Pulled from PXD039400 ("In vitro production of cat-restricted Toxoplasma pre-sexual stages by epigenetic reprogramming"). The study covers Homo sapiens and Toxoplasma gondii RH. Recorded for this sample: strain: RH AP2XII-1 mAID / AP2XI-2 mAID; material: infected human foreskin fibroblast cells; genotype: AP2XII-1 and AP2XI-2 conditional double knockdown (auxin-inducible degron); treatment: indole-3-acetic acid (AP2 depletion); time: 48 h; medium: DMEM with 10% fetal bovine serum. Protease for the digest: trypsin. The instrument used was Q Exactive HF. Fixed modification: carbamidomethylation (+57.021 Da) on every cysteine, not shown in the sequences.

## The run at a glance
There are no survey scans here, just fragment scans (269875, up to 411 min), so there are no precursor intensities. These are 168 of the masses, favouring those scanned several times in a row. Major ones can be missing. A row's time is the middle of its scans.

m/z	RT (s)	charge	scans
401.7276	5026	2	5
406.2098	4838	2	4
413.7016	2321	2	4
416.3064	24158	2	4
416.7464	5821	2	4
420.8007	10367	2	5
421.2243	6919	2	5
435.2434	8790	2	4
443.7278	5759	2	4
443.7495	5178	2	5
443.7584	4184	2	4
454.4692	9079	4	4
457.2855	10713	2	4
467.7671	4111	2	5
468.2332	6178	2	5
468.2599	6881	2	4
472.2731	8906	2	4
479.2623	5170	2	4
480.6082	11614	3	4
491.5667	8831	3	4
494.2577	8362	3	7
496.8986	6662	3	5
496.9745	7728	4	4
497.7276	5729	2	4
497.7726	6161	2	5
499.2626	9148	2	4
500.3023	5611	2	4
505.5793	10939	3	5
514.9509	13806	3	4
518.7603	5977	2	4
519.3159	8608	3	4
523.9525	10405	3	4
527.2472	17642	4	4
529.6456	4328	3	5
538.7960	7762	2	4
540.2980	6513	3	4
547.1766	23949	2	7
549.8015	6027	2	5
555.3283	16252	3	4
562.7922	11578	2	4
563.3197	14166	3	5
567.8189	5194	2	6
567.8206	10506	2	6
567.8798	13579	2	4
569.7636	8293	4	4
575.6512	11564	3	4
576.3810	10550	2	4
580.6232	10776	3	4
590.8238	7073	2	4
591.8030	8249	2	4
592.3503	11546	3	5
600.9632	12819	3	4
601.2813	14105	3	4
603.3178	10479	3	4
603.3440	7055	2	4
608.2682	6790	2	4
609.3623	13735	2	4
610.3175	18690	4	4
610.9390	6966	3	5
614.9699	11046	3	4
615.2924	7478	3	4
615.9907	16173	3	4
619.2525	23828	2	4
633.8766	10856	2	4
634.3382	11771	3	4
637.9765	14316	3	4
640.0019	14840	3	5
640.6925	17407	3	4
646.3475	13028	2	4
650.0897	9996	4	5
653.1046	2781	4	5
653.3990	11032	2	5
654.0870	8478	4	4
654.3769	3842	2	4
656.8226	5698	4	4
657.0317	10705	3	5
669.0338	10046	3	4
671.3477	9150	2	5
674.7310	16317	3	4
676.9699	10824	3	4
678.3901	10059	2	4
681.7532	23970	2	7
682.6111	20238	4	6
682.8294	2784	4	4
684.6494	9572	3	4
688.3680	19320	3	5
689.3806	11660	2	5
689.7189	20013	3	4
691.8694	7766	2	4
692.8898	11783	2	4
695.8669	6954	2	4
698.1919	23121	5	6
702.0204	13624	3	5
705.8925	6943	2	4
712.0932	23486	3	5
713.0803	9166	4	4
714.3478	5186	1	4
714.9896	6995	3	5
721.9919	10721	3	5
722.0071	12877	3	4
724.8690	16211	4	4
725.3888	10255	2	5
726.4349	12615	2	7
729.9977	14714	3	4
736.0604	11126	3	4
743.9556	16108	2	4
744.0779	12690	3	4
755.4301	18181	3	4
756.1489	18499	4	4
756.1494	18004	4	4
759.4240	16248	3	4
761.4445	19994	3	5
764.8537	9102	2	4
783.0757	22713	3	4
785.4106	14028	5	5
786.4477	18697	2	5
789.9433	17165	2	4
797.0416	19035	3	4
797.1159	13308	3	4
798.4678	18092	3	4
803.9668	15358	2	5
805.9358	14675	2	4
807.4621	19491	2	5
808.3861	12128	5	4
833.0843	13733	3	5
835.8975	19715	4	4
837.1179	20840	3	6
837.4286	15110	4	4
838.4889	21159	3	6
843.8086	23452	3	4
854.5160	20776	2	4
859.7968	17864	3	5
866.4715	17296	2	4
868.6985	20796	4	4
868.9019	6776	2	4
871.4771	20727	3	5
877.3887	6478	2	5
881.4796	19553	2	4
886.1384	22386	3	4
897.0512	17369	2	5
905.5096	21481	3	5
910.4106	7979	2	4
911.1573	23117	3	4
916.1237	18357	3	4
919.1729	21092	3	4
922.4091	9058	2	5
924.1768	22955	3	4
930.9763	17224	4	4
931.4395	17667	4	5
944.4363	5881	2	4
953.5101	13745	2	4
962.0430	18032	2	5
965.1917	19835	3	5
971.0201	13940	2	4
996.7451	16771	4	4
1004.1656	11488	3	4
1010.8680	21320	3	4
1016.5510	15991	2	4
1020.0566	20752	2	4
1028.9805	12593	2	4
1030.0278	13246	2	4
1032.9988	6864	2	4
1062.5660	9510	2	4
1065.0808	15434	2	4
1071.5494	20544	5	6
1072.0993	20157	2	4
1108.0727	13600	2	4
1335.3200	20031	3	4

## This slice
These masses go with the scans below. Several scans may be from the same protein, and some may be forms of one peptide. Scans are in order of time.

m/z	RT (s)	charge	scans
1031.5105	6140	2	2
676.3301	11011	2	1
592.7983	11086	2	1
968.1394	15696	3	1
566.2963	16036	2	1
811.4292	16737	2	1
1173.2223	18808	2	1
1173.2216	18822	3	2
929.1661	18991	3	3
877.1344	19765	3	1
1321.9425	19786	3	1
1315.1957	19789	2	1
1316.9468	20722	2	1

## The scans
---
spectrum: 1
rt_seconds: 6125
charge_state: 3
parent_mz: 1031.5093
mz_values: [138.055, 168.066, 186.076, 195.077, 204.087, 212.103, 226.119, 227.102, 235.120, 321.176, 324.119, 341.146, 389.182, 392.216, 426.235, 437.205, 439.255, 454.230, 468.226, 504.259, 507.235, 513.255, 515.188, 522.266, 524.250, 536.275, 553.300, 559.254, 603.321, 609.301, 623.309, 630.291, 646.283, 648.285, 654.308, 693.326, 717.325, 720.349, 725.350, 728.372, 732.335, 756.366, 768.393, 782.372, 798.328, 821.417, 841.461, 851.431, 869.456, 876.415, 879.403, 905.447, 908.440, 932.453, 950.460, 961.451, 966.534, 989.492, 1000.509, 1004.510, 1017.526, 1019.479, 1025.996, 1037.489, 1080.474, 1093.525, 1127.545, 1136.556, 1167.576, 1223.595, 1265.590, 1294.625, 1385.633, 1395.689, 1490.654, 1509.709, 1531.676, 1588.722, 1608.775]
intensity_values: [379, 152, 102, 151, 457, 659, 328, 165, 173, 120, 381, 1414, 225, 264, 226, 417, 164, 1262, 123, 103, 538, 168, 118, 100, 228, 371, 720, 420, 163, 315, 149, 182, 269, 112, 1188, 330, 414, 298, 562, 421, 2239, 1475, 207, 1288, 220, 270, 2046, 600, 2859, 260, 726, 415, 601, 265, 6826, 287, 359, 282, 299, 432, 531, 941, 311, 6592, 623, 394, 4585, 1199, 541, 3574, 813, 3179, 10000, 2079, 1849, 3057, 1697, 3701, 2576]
Fragment annotation: none
Best hit: no confident match
Part of the spectrum fits: NPEIVNTASVSPAGAFDASSK (2+, m/z 1031.51): b2 212.103, y3 321.176, b3 341.146, y4 392.216, b4 454.230, b5 553.300, y6 654.308, y7 725.350, b7 768.393, y8 782.372, y10 950.460, y11 1037.489, y12 1136.556, y13 1223.595, y14 1294.625, y16 1509.709

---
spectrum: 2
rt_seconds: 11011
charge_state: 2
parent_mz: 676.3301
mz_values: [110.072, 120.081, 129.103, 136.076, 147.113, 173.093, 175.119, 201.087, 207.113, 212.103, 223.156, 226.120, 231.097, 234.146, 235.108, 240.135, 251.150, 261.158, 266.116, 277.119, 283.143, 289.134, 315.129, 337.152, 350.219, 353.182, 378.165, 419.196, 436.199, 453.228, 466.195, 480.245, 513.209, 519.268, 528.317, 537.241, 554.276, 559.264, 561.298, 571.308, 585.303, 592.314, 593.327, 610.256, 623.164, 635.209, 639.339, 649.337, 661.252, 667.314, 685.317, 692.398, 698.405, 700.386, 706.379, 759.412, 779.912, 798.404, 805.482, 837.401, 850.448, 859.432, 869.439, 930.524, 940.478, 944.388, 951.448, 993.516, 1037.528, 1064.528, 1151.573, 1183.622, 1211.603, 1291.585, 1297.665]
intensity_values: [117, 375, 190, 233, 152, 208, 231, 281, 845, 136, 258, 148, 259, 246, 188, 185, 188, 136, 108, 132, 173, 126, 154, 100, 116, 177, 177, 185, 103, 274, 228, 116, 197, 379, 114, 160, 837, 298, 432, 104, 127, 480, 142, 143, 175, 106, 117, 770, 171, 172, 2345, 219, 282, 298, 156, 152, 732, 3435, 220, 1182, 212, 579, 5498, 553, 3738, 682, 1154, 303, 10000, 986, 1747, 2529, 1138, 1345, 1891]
Fragment annotation:
* 1037.528 = y9
* 869.439 = y7
* 940.478 = y8
* 798.404 = y6
* 685.317 = y5
* 1151.573 = y10
* 554.276 = y4
* 649.337 = b7-18
* 519.268 = y9^2
* 120.081 = immonium F
* 201.087 = b2
* 453.228 = y3
* 175.119 = y1
* 466.195 = b5-17
* 173.093 = a2
* 240.135 = int(PAA)
* 283.143 = int(NPA)
* 315.129 = b3
* 212.103 = int(NP)
* 289.134 = y2-17
* 436.199 = y3-17
Best hit: AENPAALMTFMR, very strong, 99%
From: Ribulose-phosphate 3-epimerase (BN1205_004130, A0A0F7V7C1, Toxoplasma gondii)

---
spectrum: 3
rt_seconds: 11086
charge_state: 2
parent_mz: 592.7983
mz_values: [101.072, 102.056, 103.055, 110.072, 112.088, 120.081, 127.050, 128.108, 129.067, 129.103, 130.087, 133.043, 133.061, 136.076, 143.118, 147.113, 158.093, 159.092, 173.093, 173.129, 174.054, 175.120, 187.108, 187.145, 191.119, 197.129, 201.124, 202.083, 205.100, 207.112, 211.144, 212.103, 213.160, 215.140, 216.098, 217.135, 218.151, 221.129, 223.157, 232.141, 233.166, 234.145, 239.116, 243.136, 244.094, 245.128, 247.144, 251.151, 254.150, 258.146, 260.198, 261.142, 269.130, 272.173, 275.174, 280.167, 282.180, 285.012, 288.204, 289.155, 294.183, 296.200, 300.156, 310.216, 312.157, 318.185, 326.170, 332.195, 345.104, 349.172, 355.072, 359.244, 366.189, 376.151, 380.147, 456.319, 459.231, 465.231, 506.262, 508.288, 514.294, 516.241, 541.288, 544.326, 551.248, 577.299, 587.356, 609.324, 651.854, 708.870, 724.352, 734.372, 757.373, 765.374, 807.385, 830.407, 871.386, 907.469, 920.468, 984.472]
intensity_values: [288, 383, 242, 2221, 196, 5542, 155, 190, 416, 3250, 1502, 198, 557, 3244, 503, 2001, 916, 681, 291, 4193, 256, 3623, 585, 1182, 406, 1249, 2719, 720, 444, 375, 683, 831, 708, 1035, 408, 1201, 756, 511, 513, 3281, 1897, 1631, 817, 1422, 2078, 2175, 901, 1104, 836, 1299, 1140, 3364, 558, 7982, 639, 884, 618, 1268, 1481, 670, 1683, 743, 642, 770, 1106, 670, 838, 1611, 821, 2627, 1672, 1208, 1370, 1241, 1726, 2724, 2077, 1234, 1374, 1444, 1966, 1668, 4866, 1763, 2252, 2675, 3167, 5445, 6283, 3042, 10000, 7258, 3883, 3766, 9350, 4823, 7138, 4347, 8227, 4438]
Fragment annotation:
* 724.352 = y6
* 807.385 = y7-64
* 920.468 = y8-64
* 871.386 = y7
* 120.081 = immonium F
* 609.324 = y5
* 984.472 = y8
* 173.129 = a2
* 129.103 = y1-18
* 201.124 = b2
* 349.172 = y3
* 147.113 = y1
* 234.145 = y2
* 130.087 = y1-17
* 296.200 = b3-18
Best hit: SLLM(ox)DFIDSK, very strong, 99%
From: Transporter, major facilitator family protein (TGVEG_309580, A0A125YV79, Toxoplasma gondii)

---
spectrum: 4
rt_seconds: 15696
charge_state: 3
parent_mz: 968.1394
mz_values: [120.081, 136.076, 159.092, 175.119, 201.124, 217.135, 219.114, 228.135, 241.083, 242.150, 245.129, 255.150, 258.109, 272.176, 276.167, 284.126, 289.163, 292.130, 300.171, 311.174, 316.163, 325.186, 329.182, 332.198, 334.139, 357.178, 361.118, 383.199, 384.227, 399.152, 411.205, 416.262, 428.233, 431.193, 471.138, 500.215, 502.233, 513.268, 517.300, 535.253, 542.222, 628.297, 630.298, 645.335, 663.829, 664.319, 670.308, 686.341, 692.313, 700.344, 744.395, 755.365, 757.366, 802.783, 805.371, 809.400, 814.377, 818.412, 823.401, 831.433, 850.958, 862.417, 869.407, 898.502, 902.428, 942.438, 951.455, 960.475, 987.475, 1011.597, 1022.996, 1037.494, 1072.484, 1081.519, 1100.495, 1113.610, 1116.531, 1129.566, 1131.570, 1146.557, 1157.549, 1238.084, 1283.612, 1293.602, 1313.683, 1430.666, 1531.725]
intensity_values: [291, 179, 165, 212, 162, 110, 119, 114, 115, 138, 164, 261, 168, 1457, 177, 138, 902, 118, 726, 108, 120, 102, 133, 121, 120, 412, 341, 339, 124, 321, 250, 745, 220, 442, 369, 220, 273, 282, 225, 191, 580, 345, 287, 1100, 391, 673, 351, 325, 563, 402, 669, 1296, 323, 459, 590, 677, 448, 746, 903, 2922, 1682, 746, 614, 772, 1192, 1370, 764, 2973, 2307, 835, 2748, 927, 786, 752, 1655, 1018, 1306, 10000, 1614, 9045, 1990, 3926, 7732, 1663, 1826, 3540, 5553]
Fragment annotation:
* 1146.557 = y10
* 1283.612 = y11
* 1531.725 = y13
* 1238.084 = y23^2
* 1430.666 = y12
* 960.475 = y9
* 831.433 = y8
* 1022.996 = y19^2
* 987.475 = y18^2
* 1293.602 = y24-17^2
* 272.176 = a2
* 645.335 = y6
* 416.262 = y3
* 300.171 = b2
* 744.395 = y7
* 431.193 = int(PFAD)
* 357.178 = int(DLQ)
* 628.297 = y6-17
* 757.366 = y13-18^2
* 120.081 = immonium F
* 502.233 = int(WESV)
* 411.205 = b3-17
* 428.233 = b3
* 175.119 = y1
* 258.109 = int(ADA)
* 159.092 = immonium W
* 245.129 = int(PF)
* 201.124 = int(SI)
* 242.150 = int(IQ)
* 316.163 = int(PFA)
* 334.139 = int(FAD)
* 219.114 = int(FA)
* 217.135 = int(PF-28)
Best hit: WIQPFADAGANSITFHWESVGGDLQR, very strong, 99%
From: Ribulose-phosphate 3-epimerase (BN1205_004130, A0A0F7V7C1, Toxoplasma gondii)

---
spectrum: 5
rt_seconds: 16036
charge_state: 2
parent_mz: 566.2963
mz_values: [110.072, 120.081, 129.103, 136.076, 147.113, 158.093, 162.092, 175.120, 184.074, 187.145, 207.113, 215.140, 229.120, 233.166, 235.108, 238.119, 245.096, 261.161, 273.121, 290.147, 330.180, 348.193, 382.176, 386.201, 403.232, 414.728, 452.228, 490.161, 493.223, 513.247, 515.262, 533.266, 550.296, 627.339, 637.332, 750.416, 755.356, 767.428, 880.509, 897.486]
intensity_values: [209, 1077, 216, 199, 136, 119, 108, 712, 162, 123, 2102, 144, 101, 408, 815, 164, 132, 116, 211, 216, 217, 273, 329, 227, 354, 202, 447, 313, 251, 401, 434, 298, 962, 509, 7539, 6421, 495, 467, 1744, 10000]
Fragment annotation:
* 897.486 = y7
* 637.332 = y5
* 750.416 = y6
* 207.113 = a2
* 120.081 = immonium F
* 550.296 = y4
* 235.108 = b2
* 175.120 = y1
* 233.166 = int(FL-28)
* 403.232 = y3
* 382.176 = b3
* 348.193 = int(FLS)
* 386.201 = y3-17
* 330.180 = int(FLS-18)
* 290.147 = y2
* 273.121 = y2-17
* 158.093 = y1-17
* 261.161 = int(FL)
* 229.120 = int(LD)
Best hit: SFFLSFLDR, very strong, 99%
From: Transporter, major facilitator family protein (TGVEG_309580, A0A125YV79, Toxoplasma gondii)

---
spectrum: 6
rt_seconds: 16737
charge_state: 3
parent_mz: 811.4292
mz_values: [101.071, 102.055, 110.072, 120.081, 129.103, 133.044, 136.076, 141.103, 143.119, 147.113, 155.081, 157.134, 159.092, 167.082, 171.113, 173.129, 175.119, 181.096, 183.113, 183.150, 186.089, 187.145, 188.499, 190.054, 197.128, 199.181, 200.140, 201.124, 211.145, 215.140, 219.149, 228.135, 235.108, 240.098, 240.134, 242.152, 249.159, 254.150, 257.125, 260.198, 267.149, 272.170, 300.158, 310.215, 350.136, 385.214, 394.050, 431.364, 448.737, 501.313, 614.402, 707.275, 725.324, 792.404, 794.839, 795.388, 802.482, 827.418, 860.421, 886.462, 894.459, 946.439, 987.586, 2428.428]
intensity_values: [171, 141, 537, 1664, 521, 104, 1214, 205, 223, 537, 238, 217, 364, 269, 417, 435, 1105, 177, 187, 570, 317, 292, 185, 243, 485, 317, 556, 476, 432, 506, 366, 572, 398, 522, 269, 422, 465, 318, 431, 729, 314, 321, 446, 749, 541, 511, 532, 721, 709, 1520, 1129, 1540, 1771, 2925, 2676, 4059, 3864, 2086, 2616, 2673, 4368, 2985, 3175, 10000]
Fragment annotation: none
Best hit: no reliable match

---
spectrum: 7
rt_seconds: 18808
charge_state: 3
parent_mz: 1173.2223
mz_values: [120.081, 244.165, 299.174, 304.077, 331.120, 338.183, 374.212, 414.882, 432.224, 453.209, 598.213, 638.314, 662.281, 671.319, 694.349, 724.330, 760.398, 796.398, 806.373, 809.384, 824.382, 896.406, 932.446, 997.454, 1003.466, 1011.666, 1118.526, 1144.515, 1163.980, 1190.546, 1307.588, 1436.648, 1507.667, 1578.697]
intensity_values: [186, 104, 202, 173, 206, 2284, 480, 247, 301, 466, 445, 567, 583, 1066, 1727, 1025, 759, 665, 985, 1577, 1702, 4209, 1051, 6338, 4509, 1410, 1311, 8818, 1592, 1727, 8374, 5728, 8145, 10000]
Fragment annotation:
* 1578.697 = y13
* 1144.515 = y9
* 1307.588 = y10
* 1507.667 = y12
* 997.454 = y8
* 1436.648 = y11
* 1003.466 = y17-18^2
* 896.406 = y7
* 338.183 = y2
* 694.349 = y5
* 824.382 = b7
* 809.384 = y6
* 671.319 = int(PLTTEE)
* 806.373 = b7-18
* 638.314 = b5
* 374.212 = b3
* 453.209 = y3
* 120.081 = immonium F
Best hit: ILM(ox)TYGEPLTTEEFNALAAEYFTSDQIDYR, strong, 90%
From: Calmodulin (BN1205_076770, A0A0F7V1A1, Toxoplasma gondii)

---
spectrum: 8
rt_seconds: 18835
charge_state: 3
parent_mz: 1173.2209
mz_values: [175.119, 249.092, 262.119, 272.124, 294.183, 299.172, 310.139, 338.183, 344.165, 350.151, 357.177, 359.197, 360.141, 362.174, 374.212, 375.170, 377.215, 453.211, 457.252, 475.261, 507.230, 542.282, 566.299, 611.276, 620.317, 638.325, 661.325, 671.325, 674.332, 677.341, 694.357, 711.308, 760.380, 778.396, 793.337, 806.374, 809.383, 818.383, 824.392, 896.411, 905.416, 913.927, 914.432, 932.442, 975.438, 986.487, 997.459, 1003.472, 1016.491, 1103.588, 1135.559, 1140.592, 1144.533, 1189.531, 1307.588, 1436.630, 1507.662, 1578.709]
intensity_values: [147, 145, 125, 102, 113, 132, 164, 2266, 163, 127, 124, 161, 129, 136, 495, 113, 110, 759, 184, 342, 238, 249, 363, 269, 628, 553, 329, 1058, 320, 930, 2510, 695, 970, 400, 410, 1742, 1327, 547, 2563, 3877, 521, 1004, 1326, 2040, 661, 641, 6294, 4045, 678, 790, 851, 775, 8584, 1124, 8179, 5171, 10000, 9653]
The same precursor as scan 7 and at about the same time. Shared peaks include scan 7's y6, y7, y8, y9, y10, y11, y12 and y13.
Fragment annotation:
* 1507.662 = y12
* 1578.709 = y13
* 1144.533 = y9
* 1307.588 = y10
* 997.459 = y8
* 1436.630 = y11
* 1003.472 = y17-18^2
* 896.411 = y7
* 824.392 = b7
* 694.357 = y5
* 338.183 = y2
* 806.374 = b7-18
* 809.383 = y6
* 671.325 = int(PLTTEE)
* 677.341 = b6-18
* 1135.559 = b10
* 453.211 = y3
* 620.317 = b5-18
* 638.325 = b5
* 374.212 = b3
* 566.299 = y4
* 475.261 = b4
* 542.282 = int(PLTTE)
* 457.252 = b4-18
* 344.165 = int(LM(ox)T-18)
* 175.119 = y1
* 249.092 = int(M(ox)T)
* 362.174 = int(LM(ox)T)
* 299.172 = int(NAL)
* 360.141 = int(TEE)
* 262.119 = int(FN)
* 357.177 = int(DQI)
* 272.124 = int(AAE)
Best hit: ILM(ox)TYGEPLTTEEFNALAAEYFTSDQIDYR, very strong, 99%
From: Calmodulin (BN1205_076770, A0A0F7V1A1, Toxoplasma gondii)

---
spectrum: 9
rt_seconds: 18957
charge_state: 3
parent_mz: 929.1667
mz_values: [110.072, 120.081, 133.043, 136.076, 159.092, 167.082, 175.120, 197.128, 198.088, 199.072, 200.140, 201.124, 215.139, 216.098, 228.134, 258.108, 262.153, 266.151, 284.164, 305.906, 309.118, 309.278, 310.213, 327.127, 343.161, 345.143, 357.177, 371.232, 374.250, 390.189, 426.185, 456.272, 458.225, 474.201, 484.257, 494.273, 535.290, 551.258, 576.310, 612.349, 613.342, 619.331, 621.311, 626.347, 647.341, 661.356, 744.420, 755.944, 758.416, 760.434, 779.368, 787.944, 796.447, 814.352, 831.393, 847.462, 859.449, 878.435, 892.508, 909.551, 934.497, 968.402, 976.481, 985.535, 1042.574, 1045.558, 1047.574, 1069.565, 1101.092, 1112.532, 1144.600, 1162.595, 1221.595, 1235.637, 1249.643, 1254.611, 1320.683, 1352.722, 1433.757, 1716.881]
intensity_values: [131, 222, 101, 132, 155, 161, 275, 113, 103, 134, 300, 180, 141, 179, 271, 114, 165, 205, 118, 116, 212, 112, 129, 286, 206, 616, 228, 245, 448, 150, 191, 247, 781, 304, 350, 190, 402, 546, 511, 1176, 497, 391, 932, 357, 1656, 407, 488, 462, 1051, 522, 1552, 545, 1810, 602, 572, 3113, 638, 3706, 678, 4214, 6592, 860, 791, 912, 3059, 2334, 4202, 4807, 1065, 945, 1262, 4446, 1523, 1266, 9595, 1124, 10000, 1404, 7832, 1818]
Fragment annotation:
* 1320.683 = y13
* 1249.643 = y12
* 1433.757 = y14
* 934.497 = y9
* 1069.565 = b9
* 1162.595 = y11
* 909.551 = b8
* 1047.574 = y10
* 847.462 = y8
* 1716.881 = y17
* 796.447 = b7
* 647.341 = y6
* 1352.722 = b12
* 1235.637 = b11-18
* 1144.600 = y11-18
* 758.416 = y15-17^2
* 458.225 = b4
* 892.508 = b8-17
* 345.143 = b3
* 760.434 = y7
* 576.310 = y5
* 374.250 = y3
* 535.290 = b9^2
* 484.257 = int(PIIC)
* 200.140 = int(AK)
* 327.127 = b3-18
* 175.120 = y1
* 371.232 = int(SVLA)
* 201.124 = int(LS)
* 216.098 = int(SQ)
* 199.072 = b2-18
* 198.088 = int(SQ-18)
* 133.043 = immonium C(cam)
Best hit: (ac)-SSQLKPIICPSVLASDLSSLASDAKR, very strong, 99%
From: Ribulose-phosphate 3-epimerase (BN1205_004130, A0A0F7V7C1, Toxoplasma gondii)

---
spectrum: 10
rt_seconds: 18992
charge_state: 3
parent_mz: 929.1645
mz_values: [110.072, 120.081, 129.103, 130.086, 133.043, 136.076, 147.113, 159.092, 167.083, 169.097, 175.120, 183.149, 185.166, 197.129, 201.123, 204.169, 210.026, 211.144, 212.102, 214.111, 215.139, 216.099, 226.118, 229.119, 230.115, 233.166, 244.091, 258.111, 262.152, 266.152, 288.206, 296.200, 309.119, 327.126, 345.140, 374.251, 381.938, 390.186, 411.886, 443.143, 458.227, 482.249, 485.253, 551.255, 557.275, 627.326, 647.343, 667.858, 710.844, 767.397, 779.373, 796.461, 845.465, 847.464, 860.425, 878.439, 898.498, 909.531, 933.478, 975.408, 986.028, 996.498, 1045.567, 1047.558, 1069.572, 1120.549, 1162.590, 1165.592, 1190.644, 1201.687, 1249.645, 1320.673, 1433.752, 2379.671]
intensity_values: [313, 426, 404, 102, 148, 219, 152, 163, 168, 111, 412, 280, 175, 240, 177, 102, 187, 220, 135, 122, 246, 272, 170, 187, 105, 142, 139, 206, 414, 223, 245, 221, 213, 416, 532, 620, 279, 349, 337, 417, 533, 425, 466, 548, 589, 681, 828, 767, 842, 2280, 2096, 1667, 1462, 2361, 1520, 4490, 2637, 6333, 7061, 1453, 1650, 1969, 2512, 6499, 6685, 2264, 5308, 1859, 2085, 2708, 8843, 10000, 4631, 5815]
Same precursor as scan 9. The peaks in common include scan 9's y1, y3, y6, y8, y11, y12, y13 and y14.
Fragment annotation:
* 1320.673 = y13
* 1249.645 = y12
* 1069.572 = b9
* 909.531 = b8
* 1162.590 = y11
* 1433.752 = y14
* 847.464 = y8
* 796.461 = b7
* 647.343 = y6
* 667.858 = b12-18^2
* 627.326 = b11^2
* 374.251 = y3
* 458.227 = b4
* 345.140 = b3
* 327.126 = b3-18
* 175.120 = y1
* 183.149 = int(PI-28)
* 216.099 = int(SQ)
* 211.144 = int(PI)
* 229.119 = int(DL)
* 201.123 = int(LS)
* 133.043 = immonium C(cam)
Best hit: (ac)-SSQLKPIICPSVLASDLSSLASDAKR, very strong, 99%
From: Ribulose-phosphate 3-epimerase (BN1205_004130, A0A0F7V7C1, Toxoplasma gondii)

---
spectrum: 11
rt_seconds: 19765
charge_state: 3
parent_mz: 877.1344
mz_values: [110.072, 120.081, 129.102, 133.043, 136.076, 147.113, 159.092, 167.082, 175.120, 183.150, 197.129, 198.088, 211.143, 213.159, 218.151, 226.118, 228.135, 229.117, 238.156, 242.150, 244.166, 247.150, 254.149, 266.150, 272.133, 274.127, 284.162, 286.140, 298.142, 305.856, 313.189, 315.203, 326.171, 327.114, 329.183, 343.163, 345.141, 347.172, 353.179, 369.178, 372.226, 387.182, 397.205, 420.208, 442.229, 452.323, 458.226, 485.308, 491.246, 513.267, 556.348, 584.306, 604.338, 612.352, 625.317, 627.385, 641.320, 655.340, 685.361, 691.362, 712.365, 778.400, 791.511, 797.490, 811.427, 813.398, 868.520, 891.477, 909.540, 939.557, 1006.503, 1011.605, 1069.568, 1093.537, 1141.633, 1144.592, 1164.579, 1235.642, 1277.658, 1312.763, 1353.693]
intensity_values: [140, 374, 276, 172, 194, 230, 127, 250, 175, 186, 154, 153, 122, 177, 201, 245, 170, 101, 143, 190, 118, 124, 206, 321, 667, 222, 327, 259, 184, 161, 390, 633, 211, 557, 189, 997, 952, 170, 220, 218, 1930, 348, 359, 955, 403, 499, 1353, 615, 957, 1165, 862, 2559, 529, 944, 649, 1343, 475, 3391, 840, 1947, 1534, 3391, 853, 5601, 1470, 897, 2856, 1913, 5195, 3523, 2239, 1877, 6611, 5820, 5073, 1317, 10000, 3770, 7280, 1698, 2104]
Relative to scan 10, this peptide measures about 156.09 Da lighter. The peaks in common include scan 10's b3, b4, b8 and b9. Moved by the same mass: that scan's y6 to 491.246 (y5 here), y8 to 691.362 (y7 here), y11 to 1006.503 (y10 here), y12 to 1093.537 (y11 here), y13 to 1164.579 (y12 here).
Fragment annotation:
* 1164.579 = y12
* 1277.658 = y13
* 1069.568 = b9
* 1093.537 = y11
* 909.540 = b8
* 1235.642 = b11-18
* 778.400 = y8
* 1006.503 = y10
* 691.362 = y7
* 891.477 = y9
* 458.226 = b4
* 491.246 = y5
* 420.208 = y4
* 345.141 = b3
* 604.338 = y6
* 452.323 = int(LKPI)
* 284.162 = int(PSV)
* 266.150 = int(PSV-18)
* 129.102 = y1-18
* 147.113 = y1
* 218.151 = y2
* 242.150 = int(QL)
* 329.183 = int(SQL)
* 183.150 = int(PI-28)
* 213.159 = int(VL)
* 133.043 = immonium C(cam)
* 211.143 = int(PI)
* 229.117 = int(DL)
Best hit: (ac)-SSQLKPIICPSVLASDLSSLASDAK, very strong, 99%
From: Ribulose-phosphate 3-epimerase (BN1205_004130, A0A0F7V7C1, Toxoplasma gondii)

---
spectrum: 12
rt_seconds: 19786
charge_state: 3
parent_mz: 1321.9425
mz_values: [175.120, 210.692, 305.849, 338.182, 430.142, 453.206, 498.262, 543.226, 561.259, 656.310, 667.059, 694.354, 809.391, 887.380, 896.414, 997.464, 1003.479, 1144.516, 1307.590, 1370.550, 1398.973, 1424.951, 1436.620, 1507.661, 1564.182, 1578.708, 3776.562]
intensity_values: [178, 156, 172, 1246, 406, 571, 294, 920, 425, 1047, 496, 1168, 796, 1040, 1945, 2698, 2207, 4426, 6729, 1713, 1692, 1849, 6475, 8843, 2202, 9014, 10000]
Against scan 7, the neutral mass is about 446.16 Da heavier. The peaks in common include scan 7's y6, y7, y8, y9, y10, y11, y12 and y13.
Fragment annotation:
* 1578.708 = y13
* 1507.661 = y12
* 1307.590 = y10
* 1436.620 = y11
* 1144.516 = y9
* 997.464 = y8
* 1003.479 = y17-18^2
* 1564.182 = y27-17^2
* 896.414 = y7
* 338.182 = y2
* 694.354 = y5
* 656.310 = b6-17
* 543.226 = b5-17
* 809.391 = y6
* 453.206 = y3
* 430.142 = b4-17
* 175.120 = y1
Best hit: QM(ox)GNILM(ox)TYGEPLTTEEFNALAAEYFTSDQIDYR, strong, 90%
From: Calmodulin (BN1205_076770, A0A0F7V1A1, Toxoplasma gondii)

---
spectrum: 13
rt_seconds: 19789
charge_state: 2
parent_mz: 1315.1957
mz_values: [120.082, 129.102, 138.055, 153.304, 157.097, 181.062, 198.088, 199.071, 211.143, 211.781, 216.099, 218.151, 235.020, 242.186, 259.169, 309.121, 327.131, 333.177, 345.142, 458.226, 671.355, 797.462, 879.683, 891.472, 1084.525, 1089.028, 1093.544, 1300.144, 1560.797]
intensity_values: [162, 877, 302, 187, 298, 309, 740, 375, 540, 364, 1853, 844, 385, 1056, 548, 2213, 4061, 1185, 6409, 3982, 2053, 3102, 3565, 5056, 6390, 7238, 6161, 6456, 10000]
The same neutral mass as scan 11, at another charge and at about the same time. The peaks in common include that scan's b3, b4, y2, y9 and y11.
Fragment annotation:
* 1560.797 = y16
* 345.142 = b3
* 1093.544 = y11
* 891.472 = y9
* 327.131 = b3-18
* 458.226 = b4
* 216.099 = int(SQ)
* 333.177 = y3
* 242.186 = int(LK)
* 129.102 = y1-18
* 218.151 = y2
* 198.088 = int(SQ-18)
* 211.143 = int(PI)
* 199.071 = b2-18
Best hit: (ac)-SSQLKPIICPSVLASDLSSLASDAK, strong, 90%
From: Ribulose-phosphate 3-epimerase (BN1205_004130, A0A0F7V7C1, Toxoplasma gondii)

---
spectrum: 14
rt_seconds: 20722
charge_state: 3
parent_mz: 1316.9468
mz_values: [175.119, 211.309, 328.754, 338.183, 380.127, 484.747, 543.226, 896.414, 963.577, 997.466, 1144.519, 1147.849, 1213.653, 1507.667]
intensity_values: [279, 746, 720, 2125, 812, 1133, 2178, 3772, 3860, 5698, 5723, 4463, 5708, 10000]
Fragment annotation:
* 1507.667 = y12
* 1144.519 = y9
* 997.466 = y8
* 896.414 = y7
* 543.226 = b5-17
* 338.183 = y2
* 175.119 = y1
Best hit: QM(ox)GNILMTYGEPLTTEEFNALAAEYFTSDQIDYR at M+1, weak, 50%
From: Calmodulin (BN1205_076770, A0A0F7V1A1, Toxoplasma gondii), if the peptide is right

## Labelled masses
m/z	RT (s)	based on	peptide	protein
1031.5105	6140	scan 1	not assigned	-
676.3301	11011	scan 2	AENPAALMTFMR	Ribulose-phosphate 3-epimerase (A0A0F7V7C1)
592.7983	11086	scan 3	SLLM(ox)DFIDSK	Transporter, major facilitator family protein (A0A125YV79)
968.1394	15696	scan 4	WIQPFADAGANSITFHWESVGGDLQR	Ribulose-phosphate 3-epimerase (A0A0F7V7C1)
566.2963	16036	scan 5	SFFLSFLDR	Transporter, major facilitator family protein (A0A125YV79)
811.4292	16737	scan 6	not assigned	-
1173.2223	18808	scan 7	ILM(ox)TYGEPLTTEEFNALAAEYFTSDQIDYR	Calmodulin (A0A0F7V1A1)
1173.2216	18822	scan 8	ILM(ox)TYGEPLTTEEFNALAAEYFTSDQIDYR	Calmodulin (A0A0F7V1A1)
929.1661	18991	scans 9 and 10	(ac)-SSQLKPIICPSVLASDLSSLASDAKR	Ribulose-phosphate 3-epimerase (A0A0F7V7C1)
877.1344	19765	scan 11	(ac)-SSQLKPIICPSVLASDLSSLASDAK	Ribulose-phosphate 3-epimerase (A0A0F7V7C1)
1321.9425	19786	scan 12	QM(ox)GNILM(ox)TYGEPLTTEEFNALAAEYFTSDQIDYR	Calmodulin (A0A0F7V1A1)
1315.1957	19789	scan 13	(ac)-SSQLKPIICPSVLASDLSSLASDAK	Ribulose-phosphate 3-epimerase (A0A0F7V7C1)
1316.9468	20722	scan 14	QM(ox)GNILMTYGEPLTTEEFNALAAEYFTSDQIDYR at M+1 (uncertain)	Calmodulin (A0A0F7V1A1), if the peptide is right

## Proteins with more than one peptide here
- Scans 2, 4, 9, 10, 11 and 13: 4 peptides of Ribulose-phosphate 3-epimerase (BN1205_004130, A0A0F7V7C1, Toxoplasma gondii). These scans cover residues 2-27, 80-105 and 210-221 of its 230 residues.
- Scans 3 and 5: 2 peptides of Transporter, major facilitator family protein (TGVEG_309580, A0A125YV79, Toxoplasma gondii). These scans cover residues 143-151 and 529-538 of its 636 residues.
- Scans 7, 8 and 12: 2 peptides of Calmodulin (BN1205_076770, A0A0F7V1A1, Toxoplasma gondii). These scans cover residues 169-202 of its 213 residues. Scan 14 may belong here too.